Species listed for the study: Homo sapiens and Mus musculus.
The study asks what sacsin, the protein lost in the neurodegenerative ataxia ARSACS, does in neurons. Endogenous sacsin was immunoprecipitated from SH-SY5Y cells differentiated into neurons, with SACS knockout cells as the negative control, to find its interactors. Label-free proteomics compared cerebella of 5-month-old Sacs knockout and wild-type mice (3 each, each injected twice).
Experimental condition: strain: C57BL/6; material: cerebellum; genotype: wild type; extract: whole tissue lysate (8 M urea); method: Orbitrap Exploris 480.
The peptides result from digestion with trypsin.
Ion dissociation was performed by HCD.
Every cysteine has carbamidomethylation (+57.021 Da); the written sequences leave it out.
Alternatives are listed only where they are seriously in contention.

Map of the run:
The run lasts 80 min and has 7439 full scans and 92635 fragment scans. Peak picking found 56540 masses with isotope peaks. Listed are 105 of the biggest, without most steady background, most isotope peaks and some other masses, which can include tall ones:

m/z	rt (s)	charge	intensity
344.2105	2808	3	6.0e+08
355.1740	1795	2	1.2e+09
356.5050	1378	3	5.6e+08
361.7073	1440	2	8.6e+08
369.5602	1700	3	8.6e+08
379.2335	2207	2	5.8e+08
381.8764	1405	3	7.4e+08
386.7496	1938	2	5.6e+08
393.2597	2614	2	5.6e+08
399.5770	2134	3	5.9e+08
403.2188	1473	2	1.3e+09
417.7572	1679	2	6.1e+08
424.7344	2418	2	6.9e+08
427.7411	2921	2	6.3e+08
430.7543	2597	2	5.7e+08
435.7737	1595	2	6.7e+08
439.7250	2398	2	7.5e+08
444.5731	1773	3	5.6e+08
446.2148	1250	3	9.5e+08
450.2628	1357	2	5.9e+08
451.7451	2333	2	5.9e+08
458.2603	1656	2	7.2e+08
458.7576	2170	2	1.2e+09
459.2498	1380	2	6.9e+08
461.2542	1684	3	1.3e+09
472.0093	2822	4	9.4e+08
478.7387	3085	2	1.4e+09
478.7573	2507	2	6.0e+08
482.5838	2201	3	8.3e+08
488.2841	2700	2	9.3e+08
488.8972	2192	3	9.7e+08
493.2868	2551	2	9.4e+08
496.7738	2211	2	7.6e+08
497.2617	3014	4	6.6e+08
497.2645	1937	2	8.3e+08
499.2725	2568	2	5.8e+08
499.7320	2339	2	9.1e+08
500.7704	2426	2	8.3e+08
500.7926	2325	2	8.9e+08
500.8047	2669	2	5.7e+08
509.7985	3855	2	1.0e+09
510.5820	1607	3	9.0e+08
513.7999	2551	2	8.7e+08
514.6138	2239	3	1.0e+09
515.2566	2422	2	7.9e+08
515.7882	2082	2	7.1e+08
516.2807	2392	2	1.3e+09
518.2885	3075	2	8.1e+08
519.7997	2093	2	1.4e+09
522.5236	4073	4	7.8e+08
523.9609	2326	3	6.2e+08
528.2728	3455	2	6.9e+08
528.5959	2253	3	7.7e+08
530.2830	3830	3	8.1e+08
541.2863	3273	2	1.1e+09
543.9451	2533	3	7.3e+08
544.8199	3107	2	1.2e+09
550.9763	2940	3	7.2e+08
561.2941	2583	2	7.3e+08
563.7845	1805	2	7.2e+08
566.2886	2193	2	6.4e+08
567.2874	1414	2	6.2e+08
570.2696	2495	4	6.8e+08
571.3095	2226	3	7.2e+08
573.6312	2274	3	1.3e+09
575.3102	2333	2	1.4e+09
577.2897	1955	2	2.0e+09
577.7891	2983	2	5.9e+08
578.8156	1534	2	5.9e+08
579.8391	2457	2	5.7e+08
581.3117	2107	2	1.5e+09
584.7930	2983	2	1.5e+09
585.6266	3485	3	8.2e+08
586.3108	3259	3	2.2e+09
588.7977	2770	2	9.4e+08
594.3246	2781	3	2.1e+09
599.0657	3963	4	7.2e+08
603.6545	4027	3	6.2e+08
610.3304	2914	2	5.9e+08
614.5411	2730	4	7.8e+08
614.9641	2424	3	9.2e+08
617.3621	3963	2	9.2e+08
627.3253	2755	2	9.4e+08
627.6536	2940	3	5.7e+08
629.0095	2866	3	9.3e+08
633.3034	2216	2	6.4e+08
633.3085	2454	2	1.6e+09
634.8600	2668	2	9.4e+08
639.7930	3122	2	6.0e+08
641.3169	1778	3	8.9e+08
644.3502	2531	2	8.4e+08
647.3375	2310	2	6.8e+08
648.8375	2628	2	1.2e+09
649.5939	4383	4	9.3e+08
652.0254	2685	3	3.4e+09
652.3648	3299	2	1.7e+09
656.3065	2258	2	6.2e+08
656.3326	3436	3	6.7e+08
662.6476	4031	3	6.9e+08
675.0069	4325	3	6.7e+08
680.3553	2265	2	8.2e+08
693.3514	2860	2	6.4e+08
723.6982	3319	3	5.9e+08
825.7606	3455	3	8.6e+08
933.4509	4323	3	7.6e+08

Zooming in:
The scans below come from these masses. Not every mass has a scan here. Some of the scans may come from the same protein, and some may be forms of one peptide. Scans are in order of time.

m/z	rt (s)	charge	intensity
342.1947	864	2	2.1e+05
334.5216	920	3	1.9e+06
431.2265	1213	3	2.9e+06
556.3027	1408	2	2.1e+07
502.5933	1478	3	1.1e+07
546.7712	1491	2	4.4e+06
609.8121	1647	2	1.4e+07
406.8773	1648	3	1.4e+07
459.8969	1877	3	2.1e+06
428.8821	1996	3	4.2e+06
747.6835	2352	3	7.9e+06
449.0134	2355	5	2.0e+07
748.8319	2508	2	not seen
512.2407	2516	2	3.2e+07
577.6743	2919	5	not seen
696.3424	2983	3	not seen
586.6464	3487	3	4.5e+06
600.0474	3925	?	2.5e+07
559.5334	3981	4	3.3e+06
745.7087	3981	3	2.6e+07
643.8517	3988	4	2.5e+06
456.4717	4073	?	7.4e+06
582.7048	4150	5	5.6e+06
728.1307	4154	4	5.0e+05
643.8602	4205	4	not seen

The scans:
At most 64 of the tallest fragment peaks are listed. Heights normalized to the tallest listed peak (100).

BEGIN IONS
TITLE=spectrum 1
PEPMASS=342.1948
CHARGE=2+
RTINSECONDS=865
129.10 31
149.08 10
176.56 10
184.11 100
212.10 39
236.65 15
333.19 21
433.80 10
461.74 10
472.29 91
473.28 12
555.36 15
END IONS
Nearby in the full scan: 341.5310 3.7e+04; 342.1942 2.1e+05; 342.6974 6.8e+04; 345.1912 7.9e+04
Leading candidate: unknown

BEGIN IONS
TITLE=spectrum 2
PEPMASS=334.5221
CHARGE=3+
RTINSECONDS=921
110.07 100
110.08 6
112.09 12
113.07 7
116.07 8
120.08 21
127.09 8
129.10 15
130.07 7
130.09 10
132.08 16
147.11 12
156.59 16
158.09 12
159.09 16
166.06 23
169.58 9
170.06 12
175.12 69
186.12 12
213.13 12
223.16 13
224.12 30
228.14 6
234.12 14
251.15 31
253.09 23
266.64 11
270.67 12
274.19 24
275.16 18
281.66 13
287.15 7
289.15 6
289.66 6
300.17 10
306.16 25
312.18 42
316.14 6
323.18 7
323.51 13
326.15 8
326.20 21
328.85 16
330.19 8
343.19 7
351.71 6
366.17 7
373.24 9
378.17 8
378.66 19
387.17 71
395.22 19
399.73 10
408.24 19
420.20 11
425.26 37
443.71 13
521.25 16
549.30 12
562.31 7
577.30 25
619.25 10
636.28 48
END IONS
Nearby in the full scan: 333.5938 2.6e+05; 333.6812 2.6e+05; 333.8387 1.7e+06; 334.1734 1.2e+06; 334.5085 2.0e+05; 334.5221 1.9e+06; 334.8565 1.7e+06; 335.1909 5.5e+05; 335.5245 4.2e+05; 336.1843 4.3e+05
Leading candidate: WRPHLHR - 0.99
Peak assignments:
  110.07 imm. H
  112.09 imm. R-NH3
  156.59 y2++
  158.09 y1-NH3
  159.09 imm. W
  175.12 y1
  213.13 y3++
  281.66 y4++
  289.15 b4++
  312.18 y2
  328.85 parent-NH3+++
  330.19 y5++
  343.19 b2
  399.73 y6-NH3++
  408.24 y6++
  425.26 y3
  549.30 a4
  562.31 y4
  577.30 b4

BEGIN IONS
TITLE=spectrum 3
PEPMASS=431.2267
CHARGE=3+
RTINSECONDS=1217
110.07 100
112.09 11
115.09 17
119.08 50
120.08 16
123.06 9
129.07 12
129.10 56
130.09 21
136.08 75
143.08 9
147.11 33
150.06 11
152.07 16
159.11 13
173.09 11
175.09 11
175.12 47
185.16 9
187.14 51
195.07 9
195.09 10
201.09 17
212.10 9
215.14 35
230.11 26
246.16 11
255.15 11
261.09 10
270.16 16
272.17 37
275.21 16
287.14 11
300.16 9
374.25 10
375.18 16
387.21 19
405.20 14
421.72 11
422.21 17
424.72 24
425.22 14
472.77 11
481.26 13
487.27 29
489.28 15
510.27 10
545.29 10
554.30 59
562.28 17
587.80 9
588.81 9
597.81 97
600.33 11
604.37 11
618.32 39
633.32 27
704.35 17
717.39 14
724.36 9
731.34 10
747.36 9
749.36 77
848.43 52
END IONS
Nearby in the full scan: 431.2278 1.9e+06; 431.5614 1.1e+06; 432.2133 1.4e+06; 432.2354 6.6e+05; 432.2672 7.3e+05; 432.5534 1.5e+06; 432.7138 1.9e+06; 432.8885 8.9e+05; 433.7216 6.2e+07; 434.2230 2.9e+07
Leading candidate: TQTLVMEDRAK - 0.99
Peak assignments:
  112.09 imm. R-NH3
  129.10 y1-H2O
  130.09 y1-NH3
  147.11 y1
  212.10 b2-H2O
  230.11 b2
  374.25 y3
  375.18 y6++
  424.72 y7++
  425.22 parent-H2O+++
  481.26 y8++
  489.28 y4
  618.32 y5
  731.34 y6-H2O
  749.36 y6
  848.43 y7

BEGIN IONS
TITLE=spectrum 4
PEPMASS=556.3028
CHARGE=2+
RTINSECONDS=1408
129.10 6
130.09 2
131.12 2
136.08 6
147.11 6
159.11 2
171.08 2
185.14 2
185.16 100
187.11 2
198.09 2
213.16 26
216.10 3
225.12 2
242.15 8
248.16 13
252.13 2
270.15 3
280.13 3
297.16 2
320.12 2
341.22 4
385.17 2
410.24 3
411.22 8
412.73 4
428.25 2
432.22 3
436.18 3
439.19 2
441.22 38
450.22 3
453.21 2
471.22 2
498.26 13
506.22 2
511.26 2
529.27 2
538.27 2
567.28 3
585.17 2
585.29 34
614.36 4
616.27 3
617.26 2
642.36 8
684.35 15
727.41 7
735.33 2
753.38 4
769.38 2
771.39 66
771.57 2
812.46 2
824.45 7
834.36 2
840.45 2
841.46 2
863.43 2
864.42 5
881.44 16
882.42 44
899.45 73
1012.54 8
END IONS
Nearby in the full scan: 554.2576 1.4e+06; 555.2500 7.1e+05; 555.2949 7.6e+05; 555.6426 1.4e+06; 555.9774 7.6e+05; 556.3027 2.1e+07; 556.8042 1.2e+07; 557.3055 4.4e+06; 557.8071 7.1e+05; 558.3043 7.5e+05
Leading candidate: VIQSVSSYTK - 0.99
Peak assignments:
  129.10 y1-H2O
  130.09 y1-NH3
  136.08 imm. Y
  147.11 y1
  159.11 int(SV-CO)
  185.16 a2
  187.11 int(SV)
  198.09 int(QS-H2O)
  213.16 b2
  216.10 int(QS)
  242.15 int(IQ)
  248.16 y2
  341.22 b3
  410.24 b4-H2O
  411.22 y3
  428.25 b4
  441.22 y8-H2O++
  450.22 y8++
  498.26 y4
  567.28 y5-H2O
  585.29 y5
  684.35 y6
  753.38 y7-H2O
  771.39 y7
  881.44 y8-H2O
  882.42 y8-NH3
  899.45 y8

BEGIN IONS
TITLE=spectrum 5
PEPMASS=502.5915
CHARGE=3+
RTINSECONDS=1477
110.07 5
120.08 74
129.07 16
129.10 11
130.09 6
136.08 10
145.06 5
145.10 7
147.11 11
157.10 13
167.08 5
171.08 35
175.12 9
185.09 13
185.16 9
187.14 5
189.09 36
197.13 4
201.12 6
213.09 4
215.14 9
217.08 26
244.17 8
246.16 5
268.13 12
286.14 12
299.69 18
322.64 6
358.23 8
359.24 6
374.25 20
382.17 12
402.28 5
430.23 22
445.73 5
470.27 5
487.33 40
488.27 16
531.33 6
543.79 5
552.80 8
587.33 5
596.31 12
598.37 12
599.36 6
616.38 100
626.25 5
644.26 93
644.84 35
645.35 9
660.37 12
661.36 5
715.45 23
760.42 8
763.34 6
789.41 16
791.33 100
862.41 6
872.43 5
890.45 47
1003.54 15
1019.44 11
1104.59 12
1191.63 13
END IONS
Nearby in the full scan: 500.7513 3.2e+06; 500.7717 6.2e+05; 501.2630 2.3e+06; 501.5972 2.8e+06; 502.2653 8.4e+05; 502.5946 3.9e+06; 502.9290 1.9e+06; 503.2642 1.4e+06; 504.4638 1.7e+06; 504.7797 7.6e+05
Leading candidate: ERNEDFVEIARK - 0.90
Peak assignments:
  120.08 imm. F
  129.10 y1-H2O
  130.09 y1-NH3
  147.11 y1
  244.17 y4++
  299.69 y5-H2O++
  322.64 b5++
  358.23 y6++
  374.25 y3
  470.27 int(EIAR)
  487.33 y4
  598.37 y5-H2O
  616.38 y5
  626.25 b5-H2O
  644.26 b5
  715.45 y6
  791.33 b6
  1019.44 b8
Likely co-fragmented peptide: TDPSTLTEEEVRK (3+), giving b2 217.08, y3 402.28, y4 531.33, y6 789.41, y8 1003.54, y9 1104.59, y10 1191.63

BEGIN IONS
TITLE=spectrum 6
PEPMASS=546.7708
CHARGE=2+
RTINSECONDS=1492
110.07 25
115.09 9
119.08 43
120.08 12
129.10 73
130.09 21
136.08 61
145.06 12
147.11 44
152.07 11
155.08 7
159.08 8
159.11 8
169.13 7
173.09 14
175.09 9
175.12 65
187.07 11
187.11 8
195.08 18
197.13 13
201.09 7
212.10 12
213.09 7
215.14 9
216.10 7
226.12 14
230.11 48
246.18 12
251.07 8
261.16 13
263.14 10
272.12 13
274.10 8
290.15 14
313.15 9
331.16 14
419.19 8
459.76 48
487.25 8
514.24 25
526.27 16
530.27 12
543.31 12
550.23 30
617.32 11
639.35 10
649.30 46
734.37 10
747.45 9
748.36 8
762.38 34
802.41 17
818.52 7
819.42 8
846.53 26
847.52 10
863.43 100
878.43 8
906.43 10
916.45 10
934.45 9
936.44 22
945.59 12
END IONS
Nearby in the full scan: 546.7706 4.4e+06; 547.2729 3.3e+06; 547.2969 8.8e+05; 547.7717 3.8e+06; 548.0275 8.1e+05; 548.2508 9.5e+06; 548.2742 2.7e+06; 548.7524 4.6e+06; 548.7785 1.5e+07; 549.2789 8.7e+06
Relative to scan 3, this peptide measures about 199.13 Da lighter. Shared peaks include that scan's b2. Shifted by that mass: scan 3's y3 to 175.12 (y1 here), y4 to 290.15 (y2 here), y5 to 419.19 (y3 here), y6 to 550.23 (y4 here), y7 to 649.30 (y5 here).
Leading candidate: TQTLVMEDR - 0.99
Peak assignments:
  175.12 y1
  212.10 b2-H2O
  213.09 b2-NH3
  230.11 b2
  290.15 y2
  313.15 b3-H2O
  331.16 b3
  419.19 y3
  487.25 y8-H2O++
  550.23 y4
  649.30 y5
  762.38 y6
  863.43 y7

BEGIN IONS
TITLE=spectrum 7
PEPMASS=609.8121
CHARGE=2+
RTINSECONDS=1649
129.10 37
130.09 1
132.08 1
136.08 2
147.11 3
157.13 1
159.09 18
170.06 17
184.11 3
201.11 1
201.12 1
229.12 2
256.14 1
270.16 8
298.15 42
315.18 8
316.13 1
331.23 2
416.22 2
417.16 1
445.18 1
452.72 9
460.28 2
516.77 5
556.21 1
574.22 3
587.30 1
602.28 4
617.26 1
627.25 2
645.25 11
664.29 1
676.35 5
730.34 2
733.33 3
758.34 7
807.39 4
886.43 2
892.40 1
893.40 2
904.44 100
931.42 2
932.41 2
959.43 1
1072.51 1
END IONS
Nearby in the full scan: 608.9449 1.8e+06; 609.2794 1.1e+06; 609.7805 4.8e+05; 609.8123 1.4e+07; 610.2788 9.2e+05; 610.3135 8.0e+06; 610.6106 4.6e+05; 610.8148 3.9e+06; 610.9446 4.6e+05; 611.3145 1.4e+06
Leading candidate: WKPMSEEAIK - 0.99
Peak assignments:
  129.10 y1-H2O
  130.09 y1-NH3
  147.11 y1
  159.09 imm. W
  298.15 b2-NH3
  315.18 b2
  316.13 int(PMS)
  331.23 y3
  417.16 int(SEEA)
  445.18 int(PMSE)
  452.72 y8++
  460.28 y4
  516.77 y9++
  574.22 int(PMSEE)
  645.25 int(PMSEEA)
  676.35 y6
  807.39 y7
  886.43 y8-H2O
  904.44 y8
  959.43 b8
  1072.51 b9

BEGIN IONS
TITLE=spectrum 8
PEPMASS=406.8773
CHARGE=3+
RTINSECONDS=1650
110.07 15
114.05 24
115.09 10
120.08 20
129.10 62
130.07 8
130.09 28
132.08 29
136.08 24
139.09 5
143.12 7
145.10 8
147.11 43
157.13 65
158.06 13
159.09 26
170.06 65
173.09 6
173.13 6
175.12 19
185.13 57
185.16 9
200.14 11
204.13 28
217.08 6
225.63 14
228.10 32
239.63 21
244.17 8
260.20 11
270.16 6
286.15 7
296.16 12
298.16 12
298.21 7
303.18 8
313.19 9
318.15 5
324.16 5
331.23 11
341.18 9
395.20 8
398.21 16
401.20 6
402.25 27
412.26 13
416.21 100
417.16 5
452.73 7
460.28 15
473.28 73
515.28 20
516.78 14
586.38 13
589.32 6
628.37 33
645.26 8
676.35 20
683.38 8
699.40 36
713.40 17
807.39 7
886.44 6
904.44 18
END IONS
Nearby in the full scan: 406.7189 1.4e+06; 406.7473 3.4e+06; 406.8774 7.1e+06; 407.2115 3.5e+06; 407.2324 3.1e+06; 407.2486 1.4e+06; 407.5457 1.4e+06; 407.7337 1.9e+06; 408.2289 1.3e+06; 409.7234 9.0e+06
The same neutral mass as scan 7, in a different charge state and at about the same time. The peaks in common include that scan's y1, y3, y4, y6, y7, y8, y8++ and y9++.
Leading candidate: WKPMSEEAIK - 0.99
Peak assignments:
  129.10 y1-H2O
  130.09 y1-NH3
  147.11 y1
  159.09 imm. W
  260.20 y2
  298.16 b2-NH3
  331.23 y3
  395.20 b3-NH3
  401.20 parent-NH3+++
  452.73 y8++
  460.28 y4
  516.78 y9++
  589.32 y5
  676.35 y6
  807.39 y7
  886.44 y8-H2O
  904.44 y8

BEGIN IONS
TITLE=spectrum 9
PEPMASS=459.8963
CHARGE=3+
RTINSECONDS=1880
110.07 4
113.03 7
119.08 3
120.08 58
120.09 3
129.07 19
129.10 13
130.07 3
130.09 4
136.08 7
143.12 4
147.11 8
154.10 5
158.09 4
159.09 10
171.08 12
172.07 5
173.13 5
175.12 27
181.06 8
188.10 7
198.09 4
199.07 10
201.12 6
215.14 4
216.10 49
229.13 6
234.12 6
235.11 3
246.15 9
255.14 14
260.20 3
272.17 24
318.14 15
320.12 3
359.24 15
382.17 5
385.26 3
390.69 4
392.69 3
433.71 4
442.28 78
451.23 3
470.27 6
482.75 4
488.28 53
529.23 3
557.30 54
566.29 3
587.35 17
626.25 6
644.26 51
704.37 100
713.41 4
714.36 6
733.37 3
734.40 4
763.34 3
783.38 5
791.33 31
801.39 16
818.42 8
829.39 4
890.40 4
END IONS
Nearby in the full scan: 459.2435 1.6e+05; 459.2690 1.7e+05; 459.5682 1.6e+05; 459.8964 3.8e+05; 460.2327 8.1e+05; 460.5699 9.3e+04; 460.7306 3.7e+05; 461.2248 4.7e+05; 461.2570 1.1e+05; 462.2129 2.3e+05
Relative to scan 5, this peptide measures about 128.09 Da lighter. Shared peaks include scan 5's b5 and b6. Shifted by that mass: scan 5's y4 to 359.24 (y3 here), y5 to 488.28 (y4 here), y6 to 587.35 (y5 here).
Leading candidate: ERNEDFVEIAR - 0.99
Peak assignments:
  120.08 imm. F
  158.09 y1-NH3
  175.12 y1
  229.13 y2-NH3
  246.15 y2
  359.24 y3
  470.27 y4-H2O
  488.28 y4
  529.23 b4
  587.35 y5
  626.25 b5-H2O
  644.26 b5
  763.34 a6
  791.33 b6
  890.40 b7

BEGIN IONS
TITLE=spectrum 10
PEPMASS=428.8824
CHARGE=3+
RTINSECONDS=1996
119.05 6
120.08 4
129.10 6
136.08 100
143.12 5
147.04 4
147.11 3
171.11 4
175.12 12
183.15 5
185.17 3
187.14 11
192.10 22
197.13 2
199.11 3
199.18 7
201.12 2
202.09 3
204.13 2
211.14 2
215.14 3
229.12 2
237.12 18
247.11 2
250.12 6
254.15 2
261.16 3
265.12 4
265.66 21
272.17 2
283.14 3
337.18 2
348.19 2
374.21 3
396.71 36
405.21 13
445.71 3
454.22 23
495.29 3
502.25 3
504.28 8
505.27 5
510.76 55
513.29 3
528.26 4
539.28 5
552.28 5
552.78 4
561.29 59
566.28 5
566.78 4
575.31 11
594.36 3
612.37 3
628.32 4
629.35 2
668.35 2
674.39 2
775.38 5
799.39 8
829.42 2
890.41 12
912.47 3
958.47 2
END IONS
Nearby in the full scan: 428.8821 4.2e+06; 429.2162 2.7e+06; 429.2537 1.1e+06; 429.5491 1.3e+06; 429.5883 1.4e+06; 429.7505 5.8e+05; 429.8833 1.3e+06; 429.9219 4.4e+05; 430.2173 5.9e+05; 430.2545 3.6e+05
Leading candidate: YTLDFDRAQR - 0.99
Peak assignments:
  120.08 imm. F
  136.08 imm. Y
  175.12 y1
  187.14 int(TL-CO)
  197.13 int(TL-H2O)
  201.12 int(LD-CO)
  215.14 int(TL)
  229.12 int(LD)
  237.12 a2
  247.11 b2-H2O
  265.12 b2
  265.66 y4++
  374.21 y3
  396.71 y6++
  445.71 y7-NH3++
  454.22 y7++
  502.25 y8-NH3++
  510.76 y8++
  513.29 y4-NH3
  552.28 y9-H2O++
  552.78 y9-NH3++
  561.29 y9++
  628.32 y5-NH3
  775.38 y6-NH3
  890.41 y7-NH3
Likely co-fragmented peptide: VLQATVVAVGSGGK (3+), giving y1 147.11, y2 204.13, y3 261.16, y4 348.19, y5 405.21, y6 504.28, y7 575.31, b6 612.37, y8 674.39

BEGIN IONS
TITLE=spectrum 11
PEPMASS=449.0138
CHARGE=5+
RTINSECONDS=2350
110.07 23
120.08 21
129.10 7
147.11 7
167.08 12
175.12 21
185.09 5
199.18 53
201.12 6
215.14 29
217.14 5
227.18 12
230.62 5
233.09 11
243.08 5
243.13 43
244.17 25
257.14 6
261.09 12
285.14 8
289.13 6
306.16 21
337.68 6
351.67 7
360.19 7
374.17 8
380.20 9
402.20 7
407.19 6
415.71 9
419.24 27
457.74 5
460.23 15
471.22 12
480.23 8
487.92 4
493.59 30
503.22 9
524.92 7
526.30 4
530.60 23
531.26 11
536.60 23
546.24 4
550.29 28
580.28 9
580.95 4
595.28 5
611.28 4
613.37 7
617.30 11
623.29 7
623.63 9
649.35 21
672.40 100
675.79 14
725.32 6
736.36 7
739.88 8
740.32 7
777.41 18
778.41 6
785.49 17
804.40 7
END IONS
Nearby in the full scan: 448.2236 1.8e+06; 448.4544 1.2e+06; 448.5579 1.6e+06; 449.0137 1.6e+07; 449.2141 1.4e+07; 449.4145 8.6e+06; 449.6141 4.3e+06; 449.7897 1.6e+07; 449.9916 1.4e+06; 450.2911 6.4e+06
Leading candidate: LEMEMEAARHEHQVMLMR - 0.99
Peak assignments:
  110.07 imm. H
  175.12 y1
  215.14 a2
  243.13 b2
  289.13 y2-NH3
  306.16 y2
  374.17 b3
  419.24 y3
  457.74 y7++
  493.59 y12+++
  503.22 b4
  536.60 y13+++
  550.29 y4
  580.28 y14+++
  623.29 y15+++
  623.63 y15+++ M+1
  649.35 y5
  739.88 y12++
  777.41 y6
  804.40 y13++

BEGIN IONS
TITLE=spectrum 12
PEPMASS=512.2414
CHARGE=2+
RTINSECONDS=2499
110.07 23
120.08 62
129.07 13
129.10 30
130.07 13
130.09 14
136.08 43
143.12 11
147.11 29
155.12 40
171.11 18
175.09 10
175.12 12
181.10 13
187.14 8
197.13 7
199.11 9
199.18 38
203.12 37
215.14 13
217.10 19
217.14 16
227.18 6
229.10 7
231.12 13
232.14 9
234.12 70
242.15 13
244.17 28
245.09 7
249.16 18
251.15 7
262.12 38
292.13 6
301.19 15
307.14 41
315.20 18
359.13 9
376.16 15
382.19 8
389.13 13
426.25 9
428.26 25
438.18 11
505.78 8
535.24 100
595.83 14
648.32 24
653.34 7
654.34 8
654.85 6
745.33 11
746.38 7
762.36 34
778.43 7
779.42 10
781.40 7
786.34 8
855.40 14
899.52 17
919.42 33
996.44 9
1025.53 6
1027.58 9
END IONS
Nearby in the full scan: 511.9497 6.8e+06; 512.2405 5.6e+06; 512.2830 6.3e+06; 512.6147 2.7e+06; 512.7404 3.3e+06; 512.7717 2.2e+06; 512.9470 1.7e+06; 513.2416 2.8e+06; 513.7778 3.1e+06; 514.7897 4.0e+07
Leading candidate: NFNLPMCK - 0.99
Peak assignments:
  120.08 imm. F
  129.10 y1-H2O
  130.09 y1-NH3
  147.11 y1
  234.12 a2
  245.09 b2-NH3
  262.12 b2
  307.14 y2
  359.13 b3-NH3
  376.16 b3
  389.13 int(PMC)
  438.18 y3
  535.24 y4
  648.32 y5
  745.33 y6-NH3
  762.36 y6

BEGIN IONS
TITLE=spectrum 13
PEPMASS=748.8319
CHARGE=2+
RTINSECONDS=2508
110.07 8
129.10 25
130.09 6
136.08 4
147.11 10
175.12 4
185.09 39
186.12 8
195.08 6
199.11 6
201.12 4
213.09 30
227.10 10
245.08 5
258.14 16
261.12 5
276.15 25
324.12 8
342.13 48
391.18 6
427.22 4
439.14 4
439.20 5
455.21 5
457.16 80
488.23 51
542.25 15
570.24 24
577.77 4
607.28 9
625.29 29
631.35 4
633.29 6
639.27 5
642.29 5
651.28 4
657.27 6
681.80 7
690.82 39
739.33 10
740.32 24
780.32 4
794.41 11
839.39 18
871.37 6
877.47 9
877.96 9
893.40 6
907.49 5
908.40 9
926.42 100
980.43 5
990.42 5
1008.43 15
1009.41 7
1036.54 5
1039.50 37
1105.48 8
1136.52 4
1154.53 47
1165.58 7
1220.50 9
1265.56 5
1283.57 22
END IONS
Leading candidate: KEEMAKEM(+31.99)DPEK - 0.75
Peak assignments:
  129.10 y1-H2O
  130.09 y1-NH3
  147.11 y1
  258.14 b2
  276.15 y2
  488.23 y4
  740.32 parent-NH3++
  908.40 y7

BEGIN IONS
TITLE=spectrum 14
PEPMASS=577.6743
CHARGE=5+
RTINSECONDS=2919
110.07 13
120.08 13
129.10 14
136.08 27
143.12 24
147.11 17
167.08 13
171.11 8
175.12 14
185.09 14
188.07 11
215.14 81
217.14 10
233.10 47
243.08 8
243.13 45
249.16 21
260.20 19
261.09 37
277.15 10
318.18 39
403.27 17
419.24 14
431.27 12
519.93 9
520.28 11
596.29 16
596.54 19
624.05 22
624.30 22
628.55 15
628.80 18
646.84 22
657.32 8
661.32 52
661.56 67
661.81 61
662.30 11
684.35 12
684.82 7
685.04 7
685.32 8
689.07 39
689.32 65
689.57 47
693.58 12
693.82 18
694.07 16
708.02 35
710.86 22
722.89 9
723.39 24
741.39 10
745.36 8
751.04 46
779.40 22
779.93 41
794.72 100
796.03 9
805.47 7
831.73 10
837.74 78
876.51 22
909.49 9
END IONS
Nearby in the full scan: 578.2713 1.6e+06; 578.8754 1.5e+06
Relative to scan 11, the neutral mass is about 643.30 Da heavier. The peaks in common include that scan's b2, y1 and y3. Moved by the same mass, divided by the ion's charge: that scan's y12+++ to 708.02 (y17+++ here), y13+++ to 751.04 (y18+++ here), y14+++ to 794.72 (y19+++ here), y15+++ to 837.74 (y20+++ here).
Leading candidate: LEMEMEAARHEHQVMLMRQDLMR - 0.99
Peak assignments:
  110.07 imm. H
  175.12 y1
  215.14 a2
  243.13 b2
  419.24 y3
  519.93 y12+++
  646.84 y10++
  684.35 y16+++
  708.02 y17+++
  710.86 y11++
  751.04 y18+++
  794.72 y19+++
  837.74 y20+++

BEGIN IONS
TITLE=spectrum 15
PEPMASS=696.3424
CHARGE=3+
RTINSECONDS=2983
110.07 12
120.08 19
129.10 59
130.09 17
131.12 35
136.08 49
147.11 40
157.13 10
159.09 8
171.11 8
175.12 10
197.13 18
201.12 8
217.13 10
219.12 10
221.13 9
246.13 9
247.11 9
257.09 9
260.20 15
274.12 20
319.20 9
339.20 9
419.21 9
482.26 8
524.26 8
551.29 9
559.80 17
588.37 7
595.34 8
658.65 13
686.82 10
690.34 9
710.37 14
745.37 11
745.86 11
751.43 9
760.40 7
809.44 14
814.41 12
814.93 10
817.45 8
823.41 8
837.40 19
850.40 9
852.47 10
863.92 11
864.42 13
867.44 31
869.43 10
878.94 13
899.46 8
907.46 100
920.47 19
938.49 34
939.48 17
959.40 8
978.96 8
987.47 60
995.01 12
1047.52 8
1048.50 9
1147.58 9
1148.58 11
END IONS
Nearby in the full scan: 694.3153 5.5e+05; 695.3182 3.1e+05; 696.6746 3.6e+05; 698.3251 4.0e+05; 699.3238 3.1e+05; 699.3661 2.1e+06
Leading candidate: LCGENDRLNYTYSQLLK - 0.99
Peak assignments:
  129.10 y1-H2O
  130.09 y1-NH3
  136.08 imm. Y
  147.11 y1
  246.13 a2
  260.20 y2
  274.12 b2
  588.37 y5
  658.65 y16+++
  690.34 parent-H2O+++
  751.43 y6
  852.47 y7
  878.94 y14++
  907.46 y15++
  978.96 y16-NH3++
  987.47 y16++

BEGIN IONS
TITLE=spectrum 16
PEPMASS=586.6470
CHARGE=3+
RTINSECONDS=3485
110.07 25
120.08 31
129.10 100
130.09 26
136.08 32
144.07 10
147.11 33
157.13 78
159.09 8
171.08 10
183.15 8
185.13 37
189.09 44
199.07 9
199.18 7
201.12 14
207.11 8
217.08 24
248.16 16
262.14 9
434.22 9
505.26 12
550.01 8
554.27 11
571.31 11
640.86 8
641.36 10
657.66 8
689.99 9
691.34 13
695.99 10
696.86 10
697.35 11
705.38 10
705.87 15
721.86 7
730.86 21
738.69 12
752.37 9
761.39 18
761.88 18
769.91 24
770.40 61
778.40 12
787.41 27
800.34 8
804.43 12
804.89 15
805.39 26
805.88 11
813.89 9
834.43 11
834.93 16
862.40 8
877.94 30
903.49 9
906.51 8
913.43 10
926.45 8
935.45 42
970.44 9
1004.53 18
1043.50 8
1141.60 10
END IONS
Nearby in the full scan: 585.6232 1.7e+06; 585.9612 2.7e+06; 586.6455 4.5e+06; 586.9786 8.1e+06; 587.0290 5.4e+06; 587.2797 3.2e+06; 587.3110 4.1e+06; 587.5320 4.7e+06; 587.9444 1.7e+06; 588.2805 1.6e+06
Leading candidate: ALLSTMHTVLWAGETK - 0.99
Peak assignments:
  110.07 imm. H
  129.10 y1-H2O
  130.09 y1-NH3
  147.11 y1
  157.13 a2
  159.09 imm. W
  185.13 b2
  248.16 y2
  434.22 y4
  505.26 y5
  571.31 y10++
  691.34 y6
  721.86 y13-H2O++
  730.86 y13++
  778.40 y14-H2O++
  787.41 y14++
  804.43 y7
  903.49 y8
  1004.53 y9
  1141.60 y10

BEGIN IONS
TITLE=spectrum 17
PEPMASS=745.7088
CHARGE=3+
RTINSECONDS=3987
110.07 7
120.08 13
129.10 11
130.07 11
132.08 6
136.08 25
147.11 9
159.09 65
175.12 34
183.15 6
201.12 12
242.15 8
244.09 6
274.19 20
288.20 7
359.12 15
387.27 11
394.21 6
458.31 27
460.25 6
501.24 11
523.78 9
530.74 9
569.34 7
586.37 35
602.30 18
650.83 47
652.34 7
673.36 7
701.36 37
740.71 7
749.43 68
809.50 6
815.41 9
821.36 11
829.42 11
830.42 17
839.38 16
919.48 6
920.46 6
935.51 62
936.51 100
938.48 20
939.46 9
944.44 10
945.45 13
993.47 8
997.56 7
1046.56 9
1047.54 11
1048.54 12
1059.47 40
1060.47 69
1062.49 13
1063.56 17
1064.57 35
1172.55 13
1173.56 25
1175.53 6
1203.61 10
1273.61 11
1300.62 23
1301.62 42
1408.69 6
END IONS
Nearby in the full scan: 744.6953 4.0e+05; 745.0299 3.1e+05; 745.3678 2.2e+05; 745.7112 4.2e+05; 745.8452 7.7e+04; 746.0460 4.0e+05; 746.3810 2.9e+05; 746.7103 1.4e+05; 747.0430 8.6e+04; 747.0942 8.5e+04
Leading candidate: SREQTVQDDLQWYQALVR - 0.99
Peak assignments:
  136.08 imm. Y
  159.09 imm. W
  175.12 y1
  201.12 int(TV)
  242.15 int(LQ)
  244.09 int(QD)
  274.19 y2
  359.12 int(QDD)
  387.27 y3
  458.31 y4
  501.24 b4
  523.78 y8-NH3++
  569.34 y5-NH3
  586.37 y5
  602.30 b5
  701.36 b6
  749.43 y6
  829.42 b7
  935.51 y7
  944.44 b8
  1059.47 b9
  1063.56 y8
  1172.55 b10
  1300.62 b11

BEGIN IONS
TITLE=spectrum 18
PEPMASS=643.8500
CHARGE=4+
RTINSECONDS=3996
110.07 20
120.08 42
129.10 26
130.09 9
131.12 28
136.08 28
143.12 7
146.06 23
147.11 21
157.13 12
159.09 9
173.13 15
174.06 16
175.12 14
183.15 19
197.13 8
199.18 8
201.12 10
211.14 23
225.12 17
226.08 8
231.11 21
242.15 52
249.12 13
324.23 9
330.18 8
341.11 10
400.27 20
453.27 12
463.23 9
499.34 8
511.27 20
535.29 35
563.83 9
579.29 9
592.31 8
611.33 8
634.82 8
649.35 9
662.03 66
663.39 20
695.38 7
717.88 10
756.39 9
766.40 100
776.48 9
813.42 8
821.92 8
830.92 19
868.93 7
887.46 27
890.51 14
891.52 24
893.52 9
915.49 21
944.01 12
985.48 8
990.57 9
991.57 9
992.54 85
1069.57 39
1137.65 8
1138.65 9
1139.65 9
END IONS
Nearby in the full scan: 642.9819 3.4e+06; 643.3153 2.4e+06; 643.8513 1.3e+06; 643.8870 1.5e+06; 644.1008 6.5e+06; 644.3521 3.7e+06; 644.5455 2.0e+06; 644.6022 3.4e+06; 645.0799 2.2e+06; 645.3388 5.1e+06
Leading candidate: IQFTVPLLEPHLDPEAAEQIRR - 0.90
Peak assignments:
  110.07 imm. H
  120.08 imm. F
  173.13 int(TV-CO)
  175.12 y1
  183.15 int(PL-CO)
  197.13 int(VP)
  201.12 int(TV)
  211.14 int(PL)
  225.12 b2-NH3
  231.11 int(FT-H2O)
  242.15 b2
  249.12 int(FT)
  324.23 int(PLL)
  453.27 int(PLLE)
  463.23 int(PHLD)
  511.27 y13+++
  535.29 y9++
  649.35 y11++
  662.03 y17+++
  717.88 y12++
  766.40 y13++
  821.92 y14-H2O++
  830.92 y14++
  887.46 y15++
  944.01 y16++
  992.54 y17++
  1069.57 y9
  1138.65 b10
  1139.65 b10 M+1

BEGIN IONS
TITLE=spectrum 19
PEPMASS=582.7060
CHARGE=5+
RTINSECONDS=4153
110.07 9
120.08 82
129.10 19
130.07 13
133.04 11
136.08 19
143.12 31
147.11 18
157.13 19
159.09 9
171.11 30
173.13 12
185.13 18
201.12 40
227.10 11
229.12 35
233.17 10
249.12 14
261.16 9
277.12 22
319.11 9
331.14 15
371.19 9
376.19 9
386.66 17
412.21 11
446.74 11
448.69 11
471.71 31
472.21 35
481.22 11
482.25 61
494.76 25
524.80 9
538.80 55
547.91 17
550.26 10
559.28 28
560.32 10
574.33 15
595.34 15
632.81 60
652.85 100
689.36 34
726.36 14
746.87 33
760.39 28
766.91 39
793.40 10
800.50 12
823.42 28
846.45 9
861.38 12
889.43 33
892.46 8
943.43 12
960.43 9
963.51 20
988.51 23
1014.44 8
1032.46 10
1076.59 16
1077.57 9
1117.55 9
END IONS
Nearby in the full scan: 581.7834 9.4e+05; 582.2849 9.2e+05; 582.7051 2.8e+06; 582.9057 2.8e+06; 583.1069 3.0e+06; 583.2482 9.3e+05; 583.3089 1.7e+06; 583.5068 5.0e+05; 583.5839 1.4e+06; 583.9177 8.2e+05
Leading candidate: TSDHRPVVALIDIDIFEVEAEERQK - 0.99
Peak assignments:
  110.07 imm. H
  120.08 imm. F
  129.10 y1-H2O
  143.12 int(VA-CO)
  147.11 y1
  157.13 int(AL-CO)
  171.11 int(VA)
  185.13 int(AL)
  201.12 int(ID-CO)
  229.12 int(ID)
  233.17 int(IF-CO)
  249.12 int(FE-CO)
  261.16 int(IF)
  277.12 int(FE)
  376.19 int(DIF)
  446.74 b8++
  482.25 b9++
  494.76 y8++
  538.80 b10++
  559.28 y9++
  560.32 y4
  595.34 b11++
  632.81 y10++
  652.85 b12++
  689.36 y5
  746.87 y12++
  760.39 y6
  766.91 b14++
  793.40 b7
  889.43 y7
  892.46 b8
  963.51 b9
  988.51 y8
  1076.59 b10
  1117.55 y9

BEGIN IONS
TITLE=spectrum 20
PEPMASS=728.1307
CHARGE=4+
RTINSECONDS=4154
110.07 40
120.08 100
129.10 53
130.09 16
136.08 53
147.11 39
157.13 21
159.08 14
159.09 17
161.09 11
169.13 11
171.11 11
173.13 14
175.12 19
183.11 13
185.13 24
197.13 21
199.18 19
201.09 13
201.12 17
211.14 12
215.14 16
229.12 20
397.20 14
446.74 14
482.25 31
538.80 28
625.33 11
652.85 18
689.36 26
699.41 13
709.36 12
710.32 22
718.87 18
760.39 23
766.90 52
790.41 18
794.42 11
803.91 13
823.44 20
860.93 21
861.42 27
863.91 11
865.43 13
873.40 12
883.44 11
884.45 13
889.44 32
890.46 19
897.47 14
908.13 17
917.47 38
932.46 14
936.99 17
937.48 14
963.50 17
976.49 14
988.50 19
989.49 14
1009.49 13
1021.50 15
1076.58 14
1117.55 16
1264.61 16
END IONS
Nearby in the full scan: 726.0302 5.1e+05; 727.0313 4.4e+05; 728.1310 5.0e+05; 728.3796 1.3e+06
The same neutral mass as scan 19, at another charge and at about the same time. Shared peaks include that scan's b12++, b14++, y1, y5, y6, y7, y8 and y9.
Leading candidate: TSDHRPVVALIDIDIFEVEAEERQK - 0.99
Peak assignments:
  110.07 imm. H
  120.08 imm. F
  129.10 y1-H2O
  130.09 y1-NH3
  147.11 y1
  157.13 int(AL-CO)
  161.09 a2
  169.13 int(PV-CO)
  171.11 int(VA)
  185.13 int(AL)
  197.13 int(PV)
  201.09 int(EA)
  201.12 int(ID-CO)
  229.12 int(ID)
  397.20 b7++
  446.74 b8++
  482.25 b9++
  538.80 b10++
  652.85 b12++
  689.36 y5
  760.39 y6
  766.90 b14++
  823.44 b15++
  860.93 y14++
  889.44 y7
  917.47 y15++
  963.50 b9
  988.50 y8
  1076.58 b10
  1117.55 y9
  1264.61 y10

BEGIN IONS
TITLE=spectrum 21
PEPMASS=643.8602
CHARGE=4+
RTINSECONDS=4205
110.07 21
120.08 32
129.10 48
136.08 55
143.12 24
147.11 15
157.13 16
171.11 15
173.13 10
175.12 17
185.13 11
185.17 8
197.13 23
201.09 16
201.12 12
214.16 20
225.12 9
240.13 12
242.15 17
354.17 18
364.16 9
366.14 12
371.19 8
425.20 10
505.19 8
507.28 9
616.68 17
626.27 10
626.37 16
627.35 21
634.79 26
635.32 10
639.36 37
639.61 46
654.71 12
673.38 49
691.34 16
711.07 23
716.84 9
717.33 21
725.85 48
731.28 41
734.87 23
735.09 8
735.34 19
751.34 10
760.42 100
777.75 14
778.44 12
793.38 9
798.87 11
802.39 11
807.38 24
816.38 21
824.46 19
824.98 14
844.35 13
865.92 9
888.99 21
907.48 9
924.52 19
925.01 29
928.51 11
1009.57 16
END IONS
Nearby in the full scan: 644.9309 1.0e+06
Leading candidate: QLEALGLAEKPQLVTRFQEVFR - 0.90
Peak assignments:
  120.08 imm. F
  143.12 int(LG-CO)
  157.13 int(AL-CO)
  171.11 int(LG)
  173.13 int(VT-CO)
  175.12 y1
  185.13 int(AL)
  201.09 int(EA)
  201.12 int(VT)
  214.16 a2
  225.12 b2-NH3
  242.15 b2
  354.17 b3-NH3
  371.19 b3
  425.20 b4-NH3
  507.28 y12+++
  616.68 y15+++
  639.36 parent-H2O++++
  639.61 parent-NH3++++
  673.38 y17+++
  711.07 y18+++
  760.42 y12++
  777.75 y20+++
  778.44 b8-H2O
  824.46 y13++
  888.99 y14++
  907.48 b9-H2O
  924.52 y15++
  1009.57 y17++

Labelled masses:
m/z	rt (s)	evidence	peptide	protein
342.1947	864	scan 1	not assigned	-
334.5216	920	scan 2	WRPHLHR	Gpr158
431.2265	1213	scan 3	TQTLVMEDRAK	Gpr158
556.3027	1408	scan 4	VIQSVSSYTK	Dnajc6
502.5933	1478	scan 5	ERNEDFVEIARK	Synj1
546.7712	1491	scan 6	TQTLVMEDR	Gpr158
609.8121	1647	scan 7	WKPMSEEAIK	Cep76
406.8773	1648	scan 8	WKPMSEEAIK	Cep76
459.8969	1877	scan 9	ERNEDFVEIAR	Synj1
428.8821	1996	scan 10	YTLDFDRAQR	Acan
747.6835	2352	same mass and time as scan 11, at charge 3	LEMEMEAARHEHQVMLMR	Nono
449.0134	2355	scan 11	LEMEMEAARHEHQVMLMR	Nono
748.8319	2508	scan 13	KEEMAKEM(+31.99)DPEK (uncertain)	Dnajc6, if the peptide is right
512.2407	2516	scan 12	NFNLPMCK	Oxct1
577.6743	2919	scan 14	LEMEMEAARHEHQVMLMRQDLMR	Nono
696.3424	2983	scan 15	LCGENDRLNYTYSQLLK	Ccdc88a
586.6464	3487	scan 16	ALLSTMHTVLWAGETK	Dnajc6
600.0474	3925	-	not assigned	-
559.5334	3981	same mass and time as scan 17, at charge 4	SREQTVQDDLQWYQALVR	Gpr158
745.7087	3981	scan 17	SREQTVQDDLQWYQALVR	Gpr158
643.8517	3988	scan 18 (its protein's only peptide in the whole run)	IQFTVPLLEPHLDPEAAEQIRR	Ppp1r1a (rests on one peptide)
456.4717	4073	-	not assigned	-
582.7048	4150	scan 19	TSDHRPVVALIDIDIFEVEAEERQK	Synj1
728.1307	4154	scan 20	TSDHRPVVALIDIDIFEVEAEERQK	Synj1
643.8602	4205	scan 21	QLEALGLAEKPQLVTRFQEVFR	Synj1

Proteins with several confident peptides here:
- Scans 2, 3, 6 and 17: 4 peptides of Metabotropic glycine receptor (Gpr158, Q8C419). These scans cover residues 145-162, 230-236 and 920-930 of its 1200 residues.
- Scans 4 and 16: 2 peptides of Auxilin (Dnajc6, Q80TZ3). These scans cover residues 77-86 and 860-875 of its 938 residues. Scan 13 may belong here too.
- Scans 5, 9, 19, 20 and 21: 4 peptides of Synaptojanin-1 (Synj1, Q8CHC4). These scans cover residues 405-426, 699-710 and 856-880 of its 1574 residues.
- Scans 11 and 14: 2 peptides of Non-POU domain-containing octamer-binding protein (Nono, Q99K48). These scans cover residues 298-320 of its 473 residues.